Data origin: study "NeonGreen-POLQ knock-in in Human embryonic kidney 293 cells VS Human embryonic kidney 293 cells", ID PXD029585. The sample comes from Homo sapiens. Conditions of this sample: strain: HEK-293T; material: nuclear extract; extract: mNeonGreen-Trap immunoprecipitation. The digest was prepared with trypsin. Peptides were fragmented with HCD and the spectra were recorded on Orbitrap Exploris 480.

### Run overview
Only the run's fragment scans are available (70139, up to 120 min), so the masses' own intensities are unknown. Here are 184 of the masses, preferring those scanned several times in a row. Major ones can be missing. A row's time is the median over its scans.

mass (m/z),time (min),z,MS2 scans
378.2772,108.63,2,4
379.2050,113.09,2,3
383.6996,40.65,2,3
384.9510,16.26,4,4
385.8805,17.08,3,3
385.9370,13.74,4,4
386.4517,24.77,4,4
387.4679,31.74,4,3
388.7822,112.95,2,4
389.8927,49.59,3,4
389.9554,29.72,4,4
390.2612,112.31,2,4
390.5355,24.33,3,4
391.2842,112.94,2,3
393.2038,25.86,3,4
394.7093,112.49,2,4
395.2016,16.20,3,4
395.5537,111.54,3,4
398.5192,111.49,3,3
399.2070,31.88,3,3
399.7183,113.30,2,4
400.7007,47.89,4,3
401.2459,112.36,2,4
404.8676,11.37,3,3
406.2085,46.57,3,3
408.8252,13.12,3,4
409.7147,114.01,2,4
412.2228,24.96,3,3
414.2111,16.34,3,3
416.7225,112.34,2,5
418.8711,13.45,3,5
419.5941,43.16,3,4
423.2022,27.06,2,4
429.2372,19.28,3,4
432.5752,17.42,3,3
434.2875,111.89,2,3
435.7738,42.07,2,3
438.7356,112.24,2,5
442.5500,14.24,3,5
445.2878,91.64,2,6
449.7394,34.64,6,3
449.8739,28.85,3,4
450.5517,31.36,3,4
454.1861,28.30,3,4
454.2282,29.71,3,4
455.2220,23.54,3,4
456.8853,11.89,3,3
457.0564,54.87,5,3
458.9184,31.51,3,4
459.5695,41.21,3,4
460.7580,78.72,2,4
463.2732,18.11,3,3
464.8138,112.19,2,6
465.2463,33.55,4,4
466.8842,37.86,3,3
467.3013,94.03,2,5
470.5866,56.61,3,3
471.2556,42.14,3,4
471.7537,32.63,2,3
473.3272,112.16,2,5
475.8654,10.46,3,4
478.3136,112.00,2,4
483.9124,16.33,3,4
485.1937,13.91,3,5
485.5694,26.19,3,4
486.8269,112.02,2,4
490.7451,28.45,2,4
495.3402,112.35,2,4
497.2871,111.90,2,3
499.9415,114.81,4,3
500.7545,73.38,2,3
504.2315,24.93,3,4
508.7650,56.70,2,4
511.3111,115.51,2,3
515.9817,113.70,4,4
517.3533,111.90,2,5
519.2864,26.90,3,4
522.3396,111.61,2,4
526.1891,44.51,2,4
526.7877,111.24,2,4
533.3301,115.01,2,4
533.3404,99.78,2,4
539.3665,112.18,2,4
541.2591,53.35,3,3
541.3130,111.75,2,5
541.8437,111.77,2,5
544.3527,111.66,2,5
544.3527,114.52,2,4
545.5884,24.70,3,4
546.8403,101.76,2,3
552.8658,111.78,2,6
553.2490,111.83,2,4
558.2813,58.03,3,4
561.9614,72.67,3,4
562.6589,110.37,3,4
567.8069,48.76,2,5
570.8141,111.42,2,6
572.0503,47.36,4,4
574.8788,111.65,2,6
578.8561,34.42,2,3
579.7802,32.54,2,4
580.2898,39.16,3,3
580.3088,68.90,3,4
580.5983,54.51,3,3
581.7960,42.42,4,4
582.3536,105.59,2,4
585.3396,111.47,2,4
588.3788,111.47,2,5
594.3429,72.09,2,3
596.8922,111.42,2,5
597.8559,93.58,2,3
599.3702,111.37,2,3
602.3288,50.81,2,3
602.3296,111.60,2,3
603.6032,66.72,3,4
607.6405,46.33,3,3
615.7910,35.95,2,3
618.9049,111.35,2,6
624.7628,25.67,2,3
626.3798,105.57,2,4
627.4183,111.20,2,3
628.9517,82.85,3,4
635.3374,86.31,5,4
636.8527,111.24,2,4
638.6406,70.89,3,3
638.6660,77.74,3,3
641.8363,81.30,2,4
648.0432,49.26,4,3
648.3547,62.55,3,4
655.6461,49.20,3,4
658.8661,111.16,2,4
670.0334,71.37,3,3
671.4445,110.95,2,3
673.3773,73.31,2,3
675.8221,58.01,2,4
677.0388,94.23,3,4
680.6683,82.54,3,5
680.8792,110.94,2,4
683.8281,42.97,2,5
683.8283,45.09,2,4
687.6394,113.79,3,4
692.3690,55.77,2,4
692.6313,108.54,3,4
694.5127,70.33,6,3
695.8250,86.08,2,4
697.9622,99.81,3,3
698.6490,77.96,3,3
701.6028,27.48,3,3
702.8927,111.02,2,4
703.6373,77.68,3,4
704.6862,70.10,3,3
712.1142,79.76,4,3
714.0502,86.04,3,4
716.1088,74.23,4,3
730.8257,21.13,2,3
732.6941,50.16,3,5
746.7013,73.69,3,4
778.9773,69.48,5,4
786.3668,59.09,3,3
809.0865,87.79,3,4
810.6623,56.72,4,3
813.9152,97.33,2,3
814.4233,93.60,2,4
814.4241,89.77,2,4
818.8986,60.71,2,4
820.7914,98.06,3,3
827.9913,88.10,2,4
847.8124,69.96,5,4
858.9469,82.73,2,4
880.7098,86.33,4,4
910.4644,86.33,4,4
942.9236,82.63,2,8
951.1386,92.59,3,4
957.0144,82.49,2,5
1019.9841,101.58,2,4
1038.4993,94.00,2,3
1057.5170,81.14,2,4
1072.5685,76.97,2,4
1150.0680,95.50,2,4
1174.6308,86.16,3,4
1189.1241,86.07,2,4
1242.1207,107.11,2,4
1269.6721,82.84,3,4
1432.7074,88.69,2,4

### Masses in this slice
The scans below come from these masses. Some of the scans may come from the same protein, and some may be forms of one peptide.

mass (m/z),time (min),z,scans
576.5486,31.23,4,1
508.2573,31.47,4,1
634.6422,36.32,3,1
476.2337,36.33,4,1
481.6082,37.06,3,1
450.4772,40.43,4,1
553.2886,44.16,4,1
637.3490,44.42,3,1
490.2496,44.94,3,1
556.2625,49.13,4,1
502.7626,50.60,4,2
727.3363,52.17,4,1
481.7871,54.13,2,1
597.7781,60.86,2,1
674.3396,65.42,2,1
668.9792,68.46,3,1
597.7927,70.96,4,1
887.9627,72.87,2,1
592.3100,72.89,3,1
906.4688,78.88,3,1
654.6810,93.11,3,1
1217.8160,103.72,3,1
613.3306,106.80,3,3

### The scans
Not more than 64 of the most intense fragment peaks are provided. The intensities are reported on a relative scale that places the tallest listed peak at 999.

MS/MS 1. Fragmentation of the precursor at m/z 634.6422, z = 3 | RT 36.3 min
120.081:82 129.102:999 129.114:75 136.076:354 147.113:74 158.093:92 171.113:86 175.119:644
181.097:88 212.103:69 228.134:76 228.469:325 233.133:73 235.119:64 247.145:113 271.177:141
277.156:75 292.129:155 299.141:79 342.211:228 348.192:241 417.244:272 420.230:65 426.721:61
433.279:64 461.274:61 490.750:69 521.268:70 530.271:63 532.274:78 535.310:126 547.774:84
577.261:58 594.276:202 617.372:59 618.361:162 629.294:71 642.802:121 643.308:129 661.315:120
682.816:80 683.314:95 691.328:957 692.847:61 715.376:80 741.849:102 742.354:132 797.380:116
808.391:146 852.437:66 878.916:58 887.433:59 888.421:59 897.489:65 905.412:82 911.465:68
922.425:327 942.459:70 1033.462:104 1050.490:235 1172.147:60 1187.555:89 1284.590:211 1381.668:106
Proposed peptides:
- KYQTPPHQNFEDLER (firm)
Fragment annotation:
F immonium: 120.08
R immonium: 129.11
Y immonium: 136.08
y1-NH3: 158.09
y1: 175.12
internal PH: 235.12
internal YQ: 292.13
y3: 417.24
b3: 420.23
b7++: 426.72
b8++: 490.75
b4: 521.27
y4: 532.27
b9++: 547.77
y9++: 594.28
y10++: 642.80
y5-H2O: 643.31
y5: 661.32
y11-NH3++: 682.82
y11-NH3++ 13C: 683.31
y11++: 691.33
b6: 715.38
y12++: 741.85
y12++ 13C: 742.35
y13-NH3++: 797.38
y6: 808.39
b7: 852.44
y14-NH3++: 878.92
y7-NH3: 905.41
y7: 922.43
y8-NH3: 1033.46
y8: 1050.49
y9: 1187.56
y10: 1284.59
y11: 1381.67

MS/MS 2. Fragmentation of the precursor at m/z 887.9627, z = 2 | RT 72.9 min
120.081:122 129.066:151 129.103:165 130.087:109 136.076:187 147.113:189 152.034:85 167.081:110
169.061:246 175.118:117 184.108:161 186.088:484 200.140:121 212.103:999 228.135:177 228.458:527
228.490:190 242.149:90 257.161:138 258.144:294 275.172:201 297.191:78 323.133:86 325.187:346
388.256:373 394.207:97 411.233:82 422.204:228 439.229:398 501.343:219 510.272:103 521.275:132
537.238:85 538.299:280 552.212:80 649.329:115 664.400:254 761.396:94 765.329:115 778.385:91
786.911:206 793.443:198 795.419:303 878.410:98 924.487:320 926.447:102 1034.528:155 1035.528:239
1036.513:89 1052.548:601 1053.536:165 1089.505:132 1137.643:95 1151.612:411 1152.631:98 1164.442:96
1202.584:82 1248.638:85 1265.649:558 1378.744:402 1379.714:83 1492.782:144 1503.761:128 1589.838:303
Proposed peptides:
- GQPNLNVQMEYLLQK (firm)
Fragment annotation:
y1-H2O: 129.10
y1-NH3: 130.09
Y immonium: 136.08
y1: 147.11
b2-NH3: 169.06
internal PN-CO: 184.11
b2: 186.09
internal NL-CO: 200.14
internal PN: 212.10
internal NL: 228.14
internal LQ: 242.15
y2-H2O: 257.16
y2-NH3: 258.14
y2: 275.17
internal PNL: 325.19
y3: 388.26
internal PNLN: 439.23
y4: 501.34
b5: 510.27
internal MEYL: 537.24
internal PNLNV: 538.30
internal QMEY: 552.21
y5: 664.40
y13-NH3++: 786.91
y6: 793.44
y13++: 795.42
y7: 924.49
y8-H2O: 1034.53
y8-NH3: 1035.53
y8: 1052.55
y9: 1151.61
y10-NH3: 1248.64
y10: 1265.65
y11: 1378.74
y12: 1492.78
y13: 1589.84

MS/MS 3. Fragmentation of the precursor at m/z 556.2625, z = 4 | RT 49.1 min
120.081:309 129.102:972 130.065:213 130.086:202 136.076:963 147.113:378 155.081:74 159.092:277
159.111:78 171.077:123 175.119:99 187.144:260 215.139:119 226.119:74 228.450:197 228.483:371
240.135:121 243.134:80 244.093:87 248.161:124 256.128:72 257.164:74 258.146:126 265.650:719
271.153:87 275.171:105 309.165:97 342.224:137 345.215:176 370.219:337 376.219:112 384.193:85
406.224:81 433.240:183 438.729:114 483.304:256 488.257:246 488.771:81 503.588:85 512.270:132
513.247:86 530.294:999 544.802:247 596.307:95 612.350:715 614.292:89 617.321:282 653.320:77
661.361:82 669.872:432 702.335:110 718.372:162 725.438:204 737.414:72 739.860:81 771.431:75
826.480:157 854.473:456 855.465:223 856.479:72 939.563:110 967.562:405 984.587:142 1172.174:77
Proposed peptides: unassigned
Several fragments fit a peptide of similar m/z: RNVLELEIKQDYTSPGTQK (4+, m/z 555.55): y1 147.11, b2 271.15, y2 275.17, b3 370.22, y3 376.22, y4 433.24, b4 483.30, y5 530.29, b5 612.35, y6 617.32, y7 718.37, b7 854.47, b8 967.56

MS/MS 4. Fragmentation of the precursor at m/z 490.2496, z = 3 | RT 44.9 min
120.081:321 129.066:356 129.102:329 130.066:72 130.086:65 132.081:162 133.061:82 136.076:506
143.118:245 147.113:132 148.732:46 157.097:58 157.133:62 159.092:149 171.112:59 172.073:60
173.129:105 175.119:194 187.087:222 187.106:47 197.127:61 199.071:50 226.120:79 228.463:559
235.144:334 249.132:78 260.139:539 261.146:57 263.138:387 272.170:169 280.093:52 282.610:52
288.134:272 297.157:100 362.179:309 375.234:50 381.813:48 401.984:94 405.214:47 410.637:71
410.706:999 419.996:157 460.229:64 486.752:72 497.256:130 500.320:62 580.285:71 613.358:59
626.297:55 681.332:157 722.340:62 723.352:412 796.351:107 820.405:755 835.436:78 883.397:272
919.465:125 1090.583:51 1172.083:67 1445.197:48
Proposed peptides:
- TWYVVPPEHGQR (firm)
Fragment annotation:
Y immonium: 136.08
W immonium: 159.09
y1: 175.12
internal VP: 197.13
internal YV-CO: 235.14
y4++: 249.13
a2: 260.14
internal YV: 263.14
b2: 288.13
y6++: 362.18
y7++: 410.71
y4: 497.26
y5: 626.30
y6: 723.35
y7: 820.41
y8: 919.47

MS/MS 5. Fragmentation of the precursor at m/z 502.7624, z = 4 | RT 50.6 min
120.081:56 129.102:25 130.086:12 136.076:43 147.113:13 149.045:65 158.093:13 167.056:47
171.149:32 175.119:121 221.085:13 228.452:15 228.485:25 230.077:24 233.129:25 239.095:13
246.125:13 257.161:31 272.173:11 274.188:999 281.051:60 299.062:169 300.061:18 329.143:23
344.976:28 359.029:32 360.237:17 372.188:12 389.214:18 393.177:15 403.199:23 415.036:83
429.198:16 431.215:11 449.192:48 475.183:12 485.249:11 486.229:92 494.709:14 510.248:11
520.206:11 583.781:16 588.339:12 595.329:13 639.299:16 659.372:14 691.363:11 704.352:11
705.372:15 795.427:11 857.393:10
Proposed peptides:
- VVPYAAIQFSAHEEYKR (good)
Fragment annotation:
F immonium: 120.08
Y immonium: 136.08
y1-NH3: 158.09
a2: 171.15
y1: 175.12
y6++: 431.22
y8++: 510.25
y9++: 583.78
y4: 595.33
y10-NH3++: 639.30
y11++: 704.35

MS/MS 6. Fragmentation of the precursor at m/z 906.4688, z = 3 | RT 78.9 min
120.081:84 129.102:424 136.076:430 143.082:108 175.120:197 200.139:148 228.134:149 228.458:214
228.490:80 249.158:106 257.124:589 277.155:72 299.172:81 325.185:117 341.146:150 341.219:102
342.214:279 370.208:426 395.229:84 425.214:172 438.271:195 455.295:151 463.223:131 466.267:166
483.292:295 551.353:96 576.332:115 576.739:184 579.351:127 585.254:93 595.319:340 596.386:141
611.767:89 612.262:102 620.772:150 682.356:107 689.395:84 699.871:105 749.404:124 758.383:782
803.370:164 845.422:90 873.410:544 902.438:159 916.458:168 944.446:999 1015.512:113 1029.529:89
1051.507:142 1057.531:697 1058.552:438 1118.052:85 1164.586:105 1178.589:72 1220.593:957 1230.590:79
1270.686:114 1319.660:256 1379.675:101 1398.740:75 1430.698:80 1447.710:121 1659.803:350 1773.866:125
Proposed peptides:
- AANLLLGYKNPDQVYLADYGLSYR (firm)
Fragment annotation:
Y immonium: 136.08
b2: 143.08
y1: 175.12
internal NL-CO: 200.14
internal NL: 228.13
internal YL-CO: 249.16
b3: 257.12
internal YL: 277.16
internal ANL: 299.17
internal PDQ: 341.15
internal NLL: 341.22
a4: 342.21
b4: 370.21
y3: 425.21
a5: 455.30
b5-NH3: 466.27
b5: 483.29
b6-NH3: 579.35
y5: 595.32
b13++: 699.87
b14++: 749.40
y6: 758.38
y7: 873.41
y8: 944.45
y9: 1057.53
y19++: 1118.05
y10: 1220.59
b12: 1270.69
y11: 1319.66
b13: 1398.74
y12-NH3: 1430.70
y12: 1447.71
y14: 1659.80

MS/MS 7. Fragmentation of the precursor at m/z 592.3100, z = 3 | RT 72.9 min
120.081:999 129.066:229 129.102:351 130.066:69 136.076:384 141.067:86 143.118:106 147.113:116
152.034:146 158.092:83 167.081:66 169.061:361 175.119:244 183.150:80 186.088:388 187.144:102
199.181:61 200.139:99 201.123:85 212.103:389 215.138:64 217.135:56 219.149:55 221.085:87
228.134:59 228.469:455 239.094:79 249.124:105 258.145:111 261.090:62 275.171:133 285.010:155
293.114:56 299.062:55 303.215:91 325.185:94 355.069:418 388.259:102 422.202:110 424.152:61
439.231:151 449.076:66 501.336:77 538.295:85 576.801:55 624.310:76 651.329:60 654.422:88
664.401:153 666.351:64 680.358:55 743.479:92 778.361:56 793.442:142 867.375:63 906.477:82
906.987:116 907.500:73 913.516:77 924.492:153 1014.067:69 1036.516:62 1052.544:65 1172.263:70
Same neutral mass as scan 2, in a different charge state and at about the same time. Shared peaks include that scan's y1, y2, y3, y4, y5, y6, y7 and y8.
Proposed peptides:
- GQPNLNVQMEYLLQK (firm)
Fragment annotation:
y1-H2O: 129.10
Y immonium: 136.08
y1: 147.11
a2: 158.09
b2-NH3: 169.06
b2: 186.09
y2-NH3: 258.15
y2: 275.17
internal PNL: 325.19
y3: 388.26
internal MEY: 424.15
internal PNLN: 439.23
y4: 501.34
internal PNLNV: 538.30
b6: 624.31
y5: 664.40
y6: 793.44
y7-H2O: 906.48
y7: 924.49
y8: 1052.54

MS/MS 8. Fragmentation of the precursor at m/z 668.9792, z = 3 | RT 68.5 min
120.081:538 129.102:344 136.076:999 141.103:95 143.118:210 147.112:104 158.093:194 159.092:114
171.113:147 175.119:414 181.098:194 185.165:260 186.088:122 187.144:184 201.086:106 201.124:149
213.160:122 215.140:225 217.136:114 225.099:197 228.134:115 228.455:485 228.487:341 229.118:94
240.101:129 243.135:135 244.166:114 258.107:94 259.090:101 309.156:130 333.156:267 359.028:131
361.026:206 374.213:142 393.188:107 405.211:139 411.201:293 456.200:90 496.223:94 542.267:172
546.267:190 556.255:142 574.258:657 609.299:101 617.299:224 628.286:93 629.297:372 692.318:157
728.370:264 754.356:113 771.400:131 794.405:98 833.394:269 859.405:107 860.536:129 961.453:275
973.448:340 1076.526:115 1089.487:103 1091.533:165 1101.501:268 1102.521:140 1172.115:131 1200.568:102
Proposed peptides:
- NAFYIGSYQQCINEAQR (firm)
Fragment annotation:
F immonium: 120.08
Y immonium: 136.08
a2: 158.09
y1: 175.12
b2: 186.09
y5++: 309.16
b3: 333.16
y3: 374.21
b4: 496.22
b5: 609.30
y5: 617.30
y7: 833.39
y8: 961.45

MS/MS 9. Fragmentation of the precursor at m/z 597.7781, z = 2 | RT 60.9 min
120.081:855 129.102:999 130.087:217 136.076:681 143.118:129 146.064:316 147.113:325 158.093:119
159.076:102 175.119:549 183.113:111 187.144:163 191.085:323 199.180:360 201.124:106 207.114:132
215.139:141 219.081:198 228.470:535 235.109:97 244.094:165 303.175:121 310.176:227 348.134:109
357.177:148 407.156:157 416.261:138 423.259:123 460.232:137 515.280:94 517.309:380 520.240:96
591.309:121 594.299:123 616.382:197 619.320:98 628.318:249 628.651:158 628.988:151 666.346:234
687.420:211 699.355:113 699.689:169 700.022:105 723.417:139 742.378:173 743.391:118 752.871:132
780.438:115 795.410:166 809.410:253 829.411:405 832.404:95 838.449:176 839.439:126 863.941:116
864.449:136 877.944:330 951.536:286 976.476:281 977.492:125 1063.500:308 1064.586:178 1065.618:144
Proposed peptides:
- MSFYNELYK (firm)
Fragment annotation:
F immonium: 120.08
y1-H2O: 129.10
y1-NH3: 130.09
Y immonium: 136.08
y1: 147.11
a2: 191.09
b2: 219.08
y2: 310.18
b3-H2O: 348.13
internal NEL: 357.18
internal YNE: 407.16
y3: 423.26
internal YNEL: 520.24
y5: 666.35
y6: 829.41
y7: 976.48
y8: 1063.50

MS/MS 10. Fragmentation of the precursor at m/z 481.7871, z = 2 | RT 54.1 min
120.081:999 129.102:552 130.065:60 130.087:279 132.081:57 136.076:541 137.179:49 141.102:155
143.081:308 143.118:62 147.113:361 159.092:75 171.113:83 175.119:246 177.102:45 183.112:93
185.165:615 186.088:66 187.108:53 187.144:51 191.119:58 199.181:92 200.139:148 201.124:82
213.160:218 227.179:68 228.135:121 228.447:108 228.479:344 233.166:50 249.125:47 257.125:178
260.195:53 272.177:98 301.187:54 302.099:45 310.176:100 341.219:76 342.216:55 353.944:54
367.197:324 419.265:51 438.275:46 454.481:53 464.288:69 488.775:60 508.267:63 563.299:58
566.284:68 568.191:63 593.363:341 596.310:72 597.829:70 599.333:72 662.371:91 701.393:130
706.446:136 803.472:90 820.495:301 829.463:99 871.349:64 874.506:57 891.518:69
Proposed peptides:
- AANLLLGYK (firm)
Fragment annotation:
y1-H2O: 129.10
y1-NH3: 130.09
Y immonium: 136.08
b2: 143.08
y1: 147.11
b3: 257.13
y2: 310.18
internal NLL: 341.22
y3: 367.20
y5: 593.36
y6: 706.45
y7-NH3: 803.47
y7: 820.50
y8-NH3: 874.51
y8: 891.52

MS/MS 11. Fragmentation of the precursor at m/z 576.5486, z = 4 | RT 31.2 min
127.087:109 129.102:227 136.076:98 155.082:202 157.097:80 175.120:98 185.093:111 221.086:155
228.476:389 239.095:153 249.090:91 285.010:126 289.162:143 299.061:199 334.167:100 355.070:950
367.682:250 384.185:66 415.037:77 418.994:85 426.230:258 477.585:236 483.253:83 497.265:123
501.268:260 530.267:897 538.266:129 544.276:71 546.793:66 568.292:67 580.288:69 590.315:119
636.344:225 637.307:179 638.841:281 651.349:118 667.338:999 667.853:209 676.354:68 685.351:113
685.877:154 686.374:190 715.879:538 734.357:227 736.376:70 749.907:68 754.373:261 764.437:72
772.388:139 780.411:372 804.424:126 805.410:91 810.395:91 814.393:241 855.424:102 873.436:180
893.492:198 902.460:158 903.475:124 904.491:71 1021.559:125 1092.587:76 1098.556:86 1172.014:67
Proposed peptides:
- KPSSTPSSTPGPSAQIIHPSNGR (firm)
Fragment annotation:
internal PG-CO: 127.09
internal PG: 155.08
b3++: 157.10
y1: 175.12
internal PS: 185.09
y6++: 334.17
internal PSAQ: 384.19
y12+++: 426.23
y14+++: 477.59
b5-H2O: 483.25
b5: 501.27
y5: 530.27
y10++: 546.79
y11++: 590.32
y12++: 638.84
y6: 667.34
b7: 685.35
y14++: 715.88
b8-H2O: 754.37
b8: 772.39
y7: 780.41
b9-H2O: 855.42
b9: 873.44
y8: 893.49
y9: 1021.56
y10: 1092.59

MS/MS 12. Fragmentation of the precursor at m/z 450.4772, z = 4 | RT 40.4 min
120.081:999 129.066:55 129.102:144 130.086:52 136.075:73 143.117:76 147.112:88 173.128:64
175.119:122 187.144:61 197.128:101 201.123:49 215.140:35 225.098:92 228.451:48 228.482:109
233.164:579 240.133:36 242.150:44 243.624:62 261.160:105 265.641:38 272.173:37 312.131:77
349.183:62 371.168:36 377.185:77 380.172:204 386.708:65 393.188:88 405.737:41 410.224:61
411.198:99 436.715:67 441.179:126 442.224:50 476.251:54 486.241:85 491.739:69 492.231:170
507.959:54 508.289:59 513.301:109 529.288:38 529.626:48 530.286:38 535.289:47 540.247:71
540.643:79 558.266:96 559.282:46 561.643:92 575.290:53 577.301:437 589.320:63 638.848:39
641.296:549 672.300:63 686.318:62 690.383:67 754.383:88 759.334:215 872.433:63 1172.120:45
Proposed peptides:
- SHSVFQLQISGEHSSR (firm)
Fragment annotation:
F immonium: 120.08
y1: 175.12
b2: 225.10
y4++: 243.62
b3: 312.13
y3: 349.18
y7-H2O++: 371.17
y7++: 380.17
b4-H2O: 393.19
b4: 411.20
y8++: 436.72
y4: 486.24
y9-H2O++: 491.74
y9-NH3++: 492.23
b5: 558.27
y6: 672.30
b6: 686.32
y7: 759.33

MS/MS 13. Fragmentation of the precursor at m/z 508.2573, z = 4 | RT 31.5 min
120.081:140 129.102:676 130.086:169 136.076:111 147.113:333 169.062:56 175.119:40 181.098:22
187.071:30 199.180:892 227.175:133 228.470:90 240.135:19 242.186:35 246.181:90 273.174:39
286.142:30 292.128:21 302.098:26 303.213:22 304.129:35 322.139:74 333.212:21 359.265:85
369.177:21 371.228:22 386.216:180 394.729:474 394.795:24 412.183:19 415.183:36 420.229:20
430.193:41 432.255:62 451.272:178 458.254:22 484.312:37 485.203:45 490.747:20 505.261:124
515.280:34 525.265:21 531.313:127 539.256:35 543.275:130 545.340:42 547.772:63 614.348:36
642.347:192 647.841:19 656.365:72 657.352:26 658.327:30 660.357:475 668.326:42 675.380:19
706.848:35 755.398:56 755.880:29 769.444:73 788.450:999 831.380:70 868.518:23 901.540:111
Proposed peptides: unidentified
Several fragments fit a peptide of similar m/z: LIKEGDIVK (2+, m/z 507.81): y1 147.11, b2 227.18, y2 246.18, y3 359.27, b4 484.31, y5 531.31, b6 656.37, y6 660.36, b7 769.44, y7 788.45, b8 868.52, y8 901.54

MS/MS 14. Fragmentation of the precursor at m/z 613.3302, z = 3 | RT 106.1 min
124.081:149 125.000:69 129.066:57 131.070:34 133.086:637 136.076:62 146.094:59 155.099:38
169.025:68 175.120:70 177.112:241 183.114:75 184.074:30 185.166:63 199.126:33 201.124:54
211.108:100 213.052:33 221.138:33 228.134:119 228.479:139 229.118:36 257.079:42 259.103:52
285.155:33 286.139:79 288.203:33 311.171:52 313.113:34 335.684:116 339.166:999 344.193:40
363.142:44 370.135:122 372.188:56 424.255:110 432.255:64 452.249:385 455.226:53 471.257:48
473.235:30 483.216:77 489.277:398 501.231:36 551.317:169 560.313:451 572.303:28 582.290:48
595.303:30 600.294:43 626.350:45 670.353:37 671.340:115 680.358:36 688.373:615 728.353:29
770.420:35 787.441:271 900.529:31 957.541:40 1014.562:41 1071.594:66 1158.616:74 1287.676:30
Proposed peptides: no confident match

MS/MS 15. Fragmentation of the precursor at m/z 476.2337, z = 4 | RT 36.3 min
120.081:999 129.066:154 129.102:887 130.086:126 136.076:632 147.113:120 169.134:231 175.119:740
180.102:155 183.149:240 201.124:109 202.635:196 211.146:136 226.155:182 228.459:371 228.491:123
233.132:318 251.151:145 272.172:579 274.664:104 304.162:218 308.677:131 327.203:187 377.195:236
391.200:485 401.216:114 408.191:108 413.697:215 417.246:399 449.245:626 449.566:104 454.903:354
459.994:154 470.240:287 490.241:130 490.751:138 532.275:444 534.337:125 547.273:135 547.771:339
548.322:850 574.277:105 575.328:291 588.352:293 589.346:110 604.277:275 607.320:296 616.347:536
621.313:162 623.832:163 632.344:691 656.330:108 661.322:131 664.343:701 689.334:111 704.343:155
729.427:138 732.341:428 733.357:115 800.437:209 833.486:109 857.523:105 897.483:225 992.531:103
The same neutral mass as scan 1, at another charge and at about the same time. Recurring here: scan 1's b8++, b9++, y1, y3, y4 and y5.
Proposed peptides:
- KYQTPPHQNFEDLER (firm)
Fragment annotation:
F immonium: 120.08
Y immonium: 136.08
y1: 175.12
y2: 304.16
y3: 417.25
b8++: 490.75
y4: 532.28
b9++: 547.77
internal PPHQN: 574.28
b10++: 621.31
y5: 661.32

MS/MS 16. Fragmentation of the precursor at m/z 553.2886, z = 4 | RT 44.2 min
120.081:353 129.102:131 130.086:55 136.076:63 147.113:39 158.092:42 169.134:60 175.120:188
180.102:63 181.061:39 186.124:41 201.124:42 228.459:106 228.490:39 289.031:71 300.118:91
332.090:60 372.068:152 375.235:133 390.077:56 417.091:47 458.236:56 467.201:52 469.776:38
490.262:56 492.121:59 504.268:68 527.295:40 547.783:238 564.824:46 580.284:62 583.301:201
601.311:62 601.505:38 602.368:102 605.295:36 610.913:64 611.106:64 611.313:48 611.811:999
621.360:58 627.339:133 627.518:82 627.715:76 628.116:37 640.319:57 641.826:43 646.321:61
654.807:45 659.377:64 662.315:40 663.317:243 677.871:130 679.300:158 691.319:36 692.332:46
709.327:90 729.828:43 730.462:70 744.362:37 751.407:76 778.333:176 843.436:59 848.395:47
Proposed peptides:
- GHNGTIEFTSLDAHKGVALSR (firm)
Fragment annotation:
F immonium: 120.08
y1-NH3: 158.09
y1: 175.12
y3: 375.24
b5: 467.20
y9++: 469.78
y10++: 527.30
b6: 580.28
y6: 602.37
y12++: 627.34
b13-H2O++: 663.32
y13++: 677.87
b7-H2O: 691.32
b7: 709.33
y7: 730.46
y14++: 751.41

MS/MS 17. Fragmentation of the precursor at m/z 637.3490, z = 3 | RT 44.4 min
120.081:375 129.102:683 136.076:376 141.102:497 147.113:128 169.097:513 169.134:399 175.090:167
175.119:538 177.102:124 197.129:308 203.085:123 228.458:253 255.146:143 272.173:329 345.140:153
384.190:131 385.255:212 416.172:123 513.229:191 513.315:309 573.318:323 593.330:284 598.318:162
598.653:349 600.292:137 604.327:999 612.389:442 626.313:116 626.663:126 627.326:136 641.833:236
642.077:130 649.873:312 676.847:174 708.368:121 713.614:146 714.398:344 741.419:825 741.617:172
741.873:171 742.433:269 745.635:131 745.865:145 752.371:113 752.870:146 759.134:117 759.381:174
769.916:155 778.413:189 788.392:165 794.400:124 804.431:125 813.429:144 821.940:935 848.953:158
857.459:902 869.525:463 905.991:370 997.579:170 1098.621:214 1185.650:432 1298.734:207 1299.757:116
Proposed peptides:
- VPASQELSTQKEVQLPR (firm)
Fragment annotation:
internal PA-CO: 141.10
internal PA: 169.10
a2: 169.13
y1: 175.12
b2: 197.13
y2-NH3: 255.15
y2: 272.17
internal SQE: 345.14
internal PASQ: 384.19
y3: 385.26
internal PASQE: 513.23
y4: 513.32
y10++: 593.33
y16+++: 604.33
y5: 612.39
internal PASQEL: 626.31
y11++: 649.87
b7-NH3: 708.37
y12++: 714.40
y6: 741.42
y13-NH3++: 769.92
y13++: 778.41
b8-H2O: 794.40
y14-NH3++: 813.43
y14++: 821.94
y15-NH3++: 848.95
y15++: 857.46
y7: 869.53
y16++: 905.99
y8: 997.58
y9: 1098.62
y10: 1185.65
y11: 1298.73

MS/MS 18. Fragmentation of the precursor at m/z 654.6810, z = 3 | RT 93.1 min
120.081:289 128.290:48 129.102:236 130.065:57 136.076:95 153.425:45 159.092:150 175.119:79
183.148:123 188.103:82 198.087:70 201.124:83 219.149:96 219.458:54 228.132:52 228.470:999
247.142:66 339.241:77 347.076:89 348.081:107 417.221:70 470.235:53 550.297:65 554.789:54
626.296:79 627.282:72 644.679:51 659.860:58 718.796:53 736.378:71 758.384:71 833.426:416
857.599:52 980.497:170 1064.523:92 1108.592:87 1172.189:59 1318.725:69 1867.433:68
Proposed peptides:
- QSIEWPLKFPWEFVR (firm)
Fragment annotation:
F immonium: 120.08
W immonium: 159.09
y1: 175.12
a2: 188.10
b2-H2O: 198.09
internal PLK: 339.24
y6++: 417.22
y4: 550.30
b5-H2O: 626.30
b5-NH3: 627.28
y10++: 659.86
y5: 736.38
y6: 833.43
y7: 980.50
y8: 1108.59
y10: 1318.73

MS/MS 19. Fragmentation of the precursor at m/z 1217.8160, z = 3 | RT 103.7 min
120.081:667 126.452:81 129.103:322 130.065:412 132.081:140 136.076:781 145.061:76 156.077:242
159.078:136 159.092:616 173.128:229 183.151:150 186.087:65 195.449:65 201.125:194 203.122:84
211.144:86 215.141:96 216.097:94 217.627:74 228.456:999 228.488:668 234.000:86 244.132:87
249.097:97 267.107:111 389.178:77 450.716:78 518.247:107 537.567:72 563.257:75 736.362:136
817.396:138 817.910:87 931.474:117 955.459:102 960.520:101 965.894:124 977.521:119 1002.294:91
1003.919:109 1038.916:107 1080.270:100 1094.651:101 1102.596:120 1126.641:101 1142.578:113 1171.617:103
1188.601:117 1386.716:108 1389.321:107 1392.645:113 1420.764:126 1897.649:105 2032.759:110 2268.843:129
Proposed peptides: unknown

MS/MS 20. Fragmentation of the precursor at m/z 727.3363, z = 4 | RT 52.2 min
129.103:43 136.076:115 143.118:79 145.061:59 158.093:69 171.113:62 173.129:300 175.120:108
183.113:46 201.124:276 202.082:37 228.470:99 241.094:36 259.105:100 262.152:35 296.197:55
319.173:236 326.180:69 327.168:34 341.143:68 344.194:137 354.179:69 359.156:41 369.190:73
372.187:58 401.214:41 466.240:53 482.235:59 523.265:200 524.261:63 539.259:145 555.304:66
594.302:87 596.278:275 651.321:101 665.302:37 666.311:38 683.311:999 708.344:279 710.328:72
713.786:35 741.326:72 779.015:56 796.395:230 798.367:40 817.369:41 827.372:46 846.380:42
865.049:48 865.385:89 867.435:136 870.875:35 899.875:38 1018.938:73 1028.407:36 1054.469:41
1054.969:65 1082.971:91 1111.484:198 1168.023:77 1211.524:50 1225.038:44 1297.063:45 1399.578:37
Proposed peptides: no confident match

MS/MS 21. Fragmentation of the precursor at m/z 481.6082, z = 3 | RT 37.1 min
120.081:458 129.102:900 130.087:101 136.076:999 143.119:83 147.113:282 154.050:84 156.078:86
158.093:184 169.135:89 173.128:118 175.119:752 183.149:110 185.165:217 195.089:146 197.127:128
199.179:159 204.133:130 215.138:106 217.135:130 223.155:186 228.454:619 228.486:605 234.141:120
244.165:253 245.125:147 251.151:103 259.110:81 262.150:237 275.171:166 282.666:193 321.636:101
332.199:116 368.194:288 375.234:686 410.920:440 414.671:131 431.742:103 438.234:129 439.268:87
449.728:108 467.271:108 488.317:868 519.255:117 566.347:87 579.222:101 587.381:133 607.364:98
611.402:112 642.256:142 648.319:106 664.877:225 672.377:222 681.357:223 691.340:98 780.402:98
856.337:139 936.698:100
Proposed peptides:
- VPNRVPVSGVYAGK (firm)
Fragment annotation:
y1-H2O: 129.10
y1-NH3: 130.09
Y immonium: 136.08
y1: 147.11
a2: 169.14
b2: 197.13
y2: 204.13
b4++: 234.14
y3: 275.17
b6++: 332.20
y4: 438.23
b4: 467.27
b5: 566.35
y13++: 672.38
y7: 681.36

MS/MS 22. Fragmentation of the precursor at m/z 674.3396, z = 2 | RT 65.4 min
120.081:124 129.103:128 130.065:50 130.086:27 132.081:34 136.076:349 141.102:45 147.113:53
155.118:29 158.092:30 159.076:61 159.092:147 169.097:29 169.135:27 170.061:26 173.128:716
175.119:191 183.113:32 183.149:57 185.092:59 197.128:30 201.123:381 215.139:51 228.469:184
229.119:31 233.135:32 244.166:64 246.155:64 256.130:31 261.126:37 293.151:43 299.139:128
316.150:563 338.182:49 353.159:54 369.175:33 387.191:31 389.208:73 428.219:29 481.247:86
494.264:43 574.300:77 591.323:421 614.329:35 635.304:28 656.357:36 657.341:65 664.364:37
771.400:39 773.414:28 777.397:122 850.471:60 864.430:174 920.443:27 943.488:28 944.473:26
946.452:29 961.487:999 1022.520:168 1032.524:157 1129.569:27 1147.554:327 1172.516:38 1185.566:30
Proposed peptides:
- SLDAPSWPGVYR (firm)
Fragment annotation:
Y immonium: 136.08
internal AP-CO: 141.10
y1-NH3: 158.09
W immonium: 159.09
internal AP: 169.10
a2: 173.13
y1: 175.12
b2-H2O: 183.11
internal PS: 185.09
b2: 201.12
internal LD: 229.12
internal APS: 256.13
b3: 316.15
y2: 338.18
b4-H2O: 369.18
b4: 387.19
y6++: 389.21
y8++: 481.25
y5-NH3: 574.30
y5: 591.32
y6: 777.40
y7: 864.43
y8: 961.49
y9: 1032.52
y10: 1147.55

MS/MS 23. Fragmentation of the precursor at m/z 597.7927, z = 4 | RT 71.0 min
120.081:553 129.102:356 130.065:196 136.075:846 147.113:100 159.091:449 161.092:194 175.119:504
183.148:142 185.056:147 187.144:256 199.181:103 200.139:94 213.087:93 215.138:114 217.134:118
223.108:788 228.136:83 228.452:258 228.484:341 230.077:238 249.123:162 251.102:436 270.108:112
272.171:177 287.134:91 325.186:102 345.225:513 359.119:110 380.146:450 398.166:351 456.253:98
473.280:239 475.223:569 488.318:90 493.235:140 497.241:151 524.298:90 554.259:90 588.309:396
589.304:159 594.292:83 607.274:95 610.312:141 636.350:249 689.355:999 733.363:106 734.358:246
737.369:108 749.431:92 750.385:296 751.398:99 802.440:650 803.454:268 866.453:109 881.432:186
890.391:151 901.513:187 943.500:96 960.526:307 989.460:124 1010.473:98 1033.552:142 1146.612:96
Proposed peptides:
- DNEFTSKPWHWPINYQGLR (firm)
Fragment annotation:
F immonium: 120.08
Y immonium: 136.08
W immonium: 159.09
y1: 175.12
b2: 230.08
internal PIN: 325.19
y3: 345.23
b3: 359.12
y4-NH3: 456.25
y4: 473.28
internal PWHW: 607.27
y5: 636.35
y6-NH3: 733.36
y6: 750.39
y8-NH3: 943.50
y8: 960.53
y9: 1146.61

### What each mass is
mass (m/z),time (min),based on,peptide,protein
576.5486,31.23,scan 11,KPSSTPSSTPGPSAQIIHPSNGR,KDM4D
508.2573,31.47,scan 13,unknown,-
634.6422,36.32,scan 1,KYQTPPHQNFEDLER,KDM4D
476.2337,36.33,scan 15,KYQTPPHQNFEDLER,KDM4D
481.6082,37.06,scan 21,VPNRVPVSGVYAGK,CCP110
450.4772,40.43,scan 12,SHSVFQLQISGEHSSR,KIFC1
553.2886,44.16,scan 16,GHNGTIEFTSLDAHKGVALSR,VRK2
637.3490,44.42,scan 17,VPASQELSTQKEVQLPR,KDM4D
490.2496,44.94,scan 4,TWYVVPPEHGQR,KDM4D (or a close relative)
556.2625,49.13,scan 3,unknown,-
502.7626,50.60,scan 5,VVPYAAIQFSAHEEYKR,SLC25A42
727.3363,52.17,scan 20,unknown,-
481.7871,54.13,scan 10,AANLLLGYK,VRK2
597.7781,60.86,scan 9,MSFYNELYK,NUP188
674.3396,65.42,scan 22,SLDAPSWPGVYR,NUP188
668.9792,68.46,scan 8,NAFYIGSYQQCINEAQR,COPE
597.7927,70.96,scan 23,DNEFTSKPWHWPINYQGLR,POMT2
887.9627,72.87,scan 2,GQPNLNVQMEYLLQK,CCDC59
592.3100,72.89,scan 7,GQPNLNVQMEYLLQK,CCDC59
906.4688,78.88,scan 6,AANLLLGYKNPDQVYLADYGLSYR,VRK2
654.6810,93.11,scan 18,QSIEWPLKFPWEFVR,AFG2B
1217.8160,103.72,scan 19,unknown,-
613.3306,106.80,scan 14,unknown,-

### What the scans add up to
- Scans 1, 4, 11, 15 and 17: 4 peptides of Lysine-specific demethylase 4D (KDM4D, Q6B0I6). These scans cover residues 109-123, 211-222, 352-368 and 428-450 of its 523 residues. 1 of the peptides could also come from a close relative.
- Scans 6, 10 and 16: 3 peptides of Serine/threonine-protein kinase VRK2 (VRK2, Q86Y07). These scans cover residues 169-192 and 209-229 of its 508 residues.
- Scans 9 and 22: 2 peptides of Nucleoporin NUP188 (NUP188, Q5SRE5). These scans cover residues 471-479 and 1387-1398 of its 1749 residues.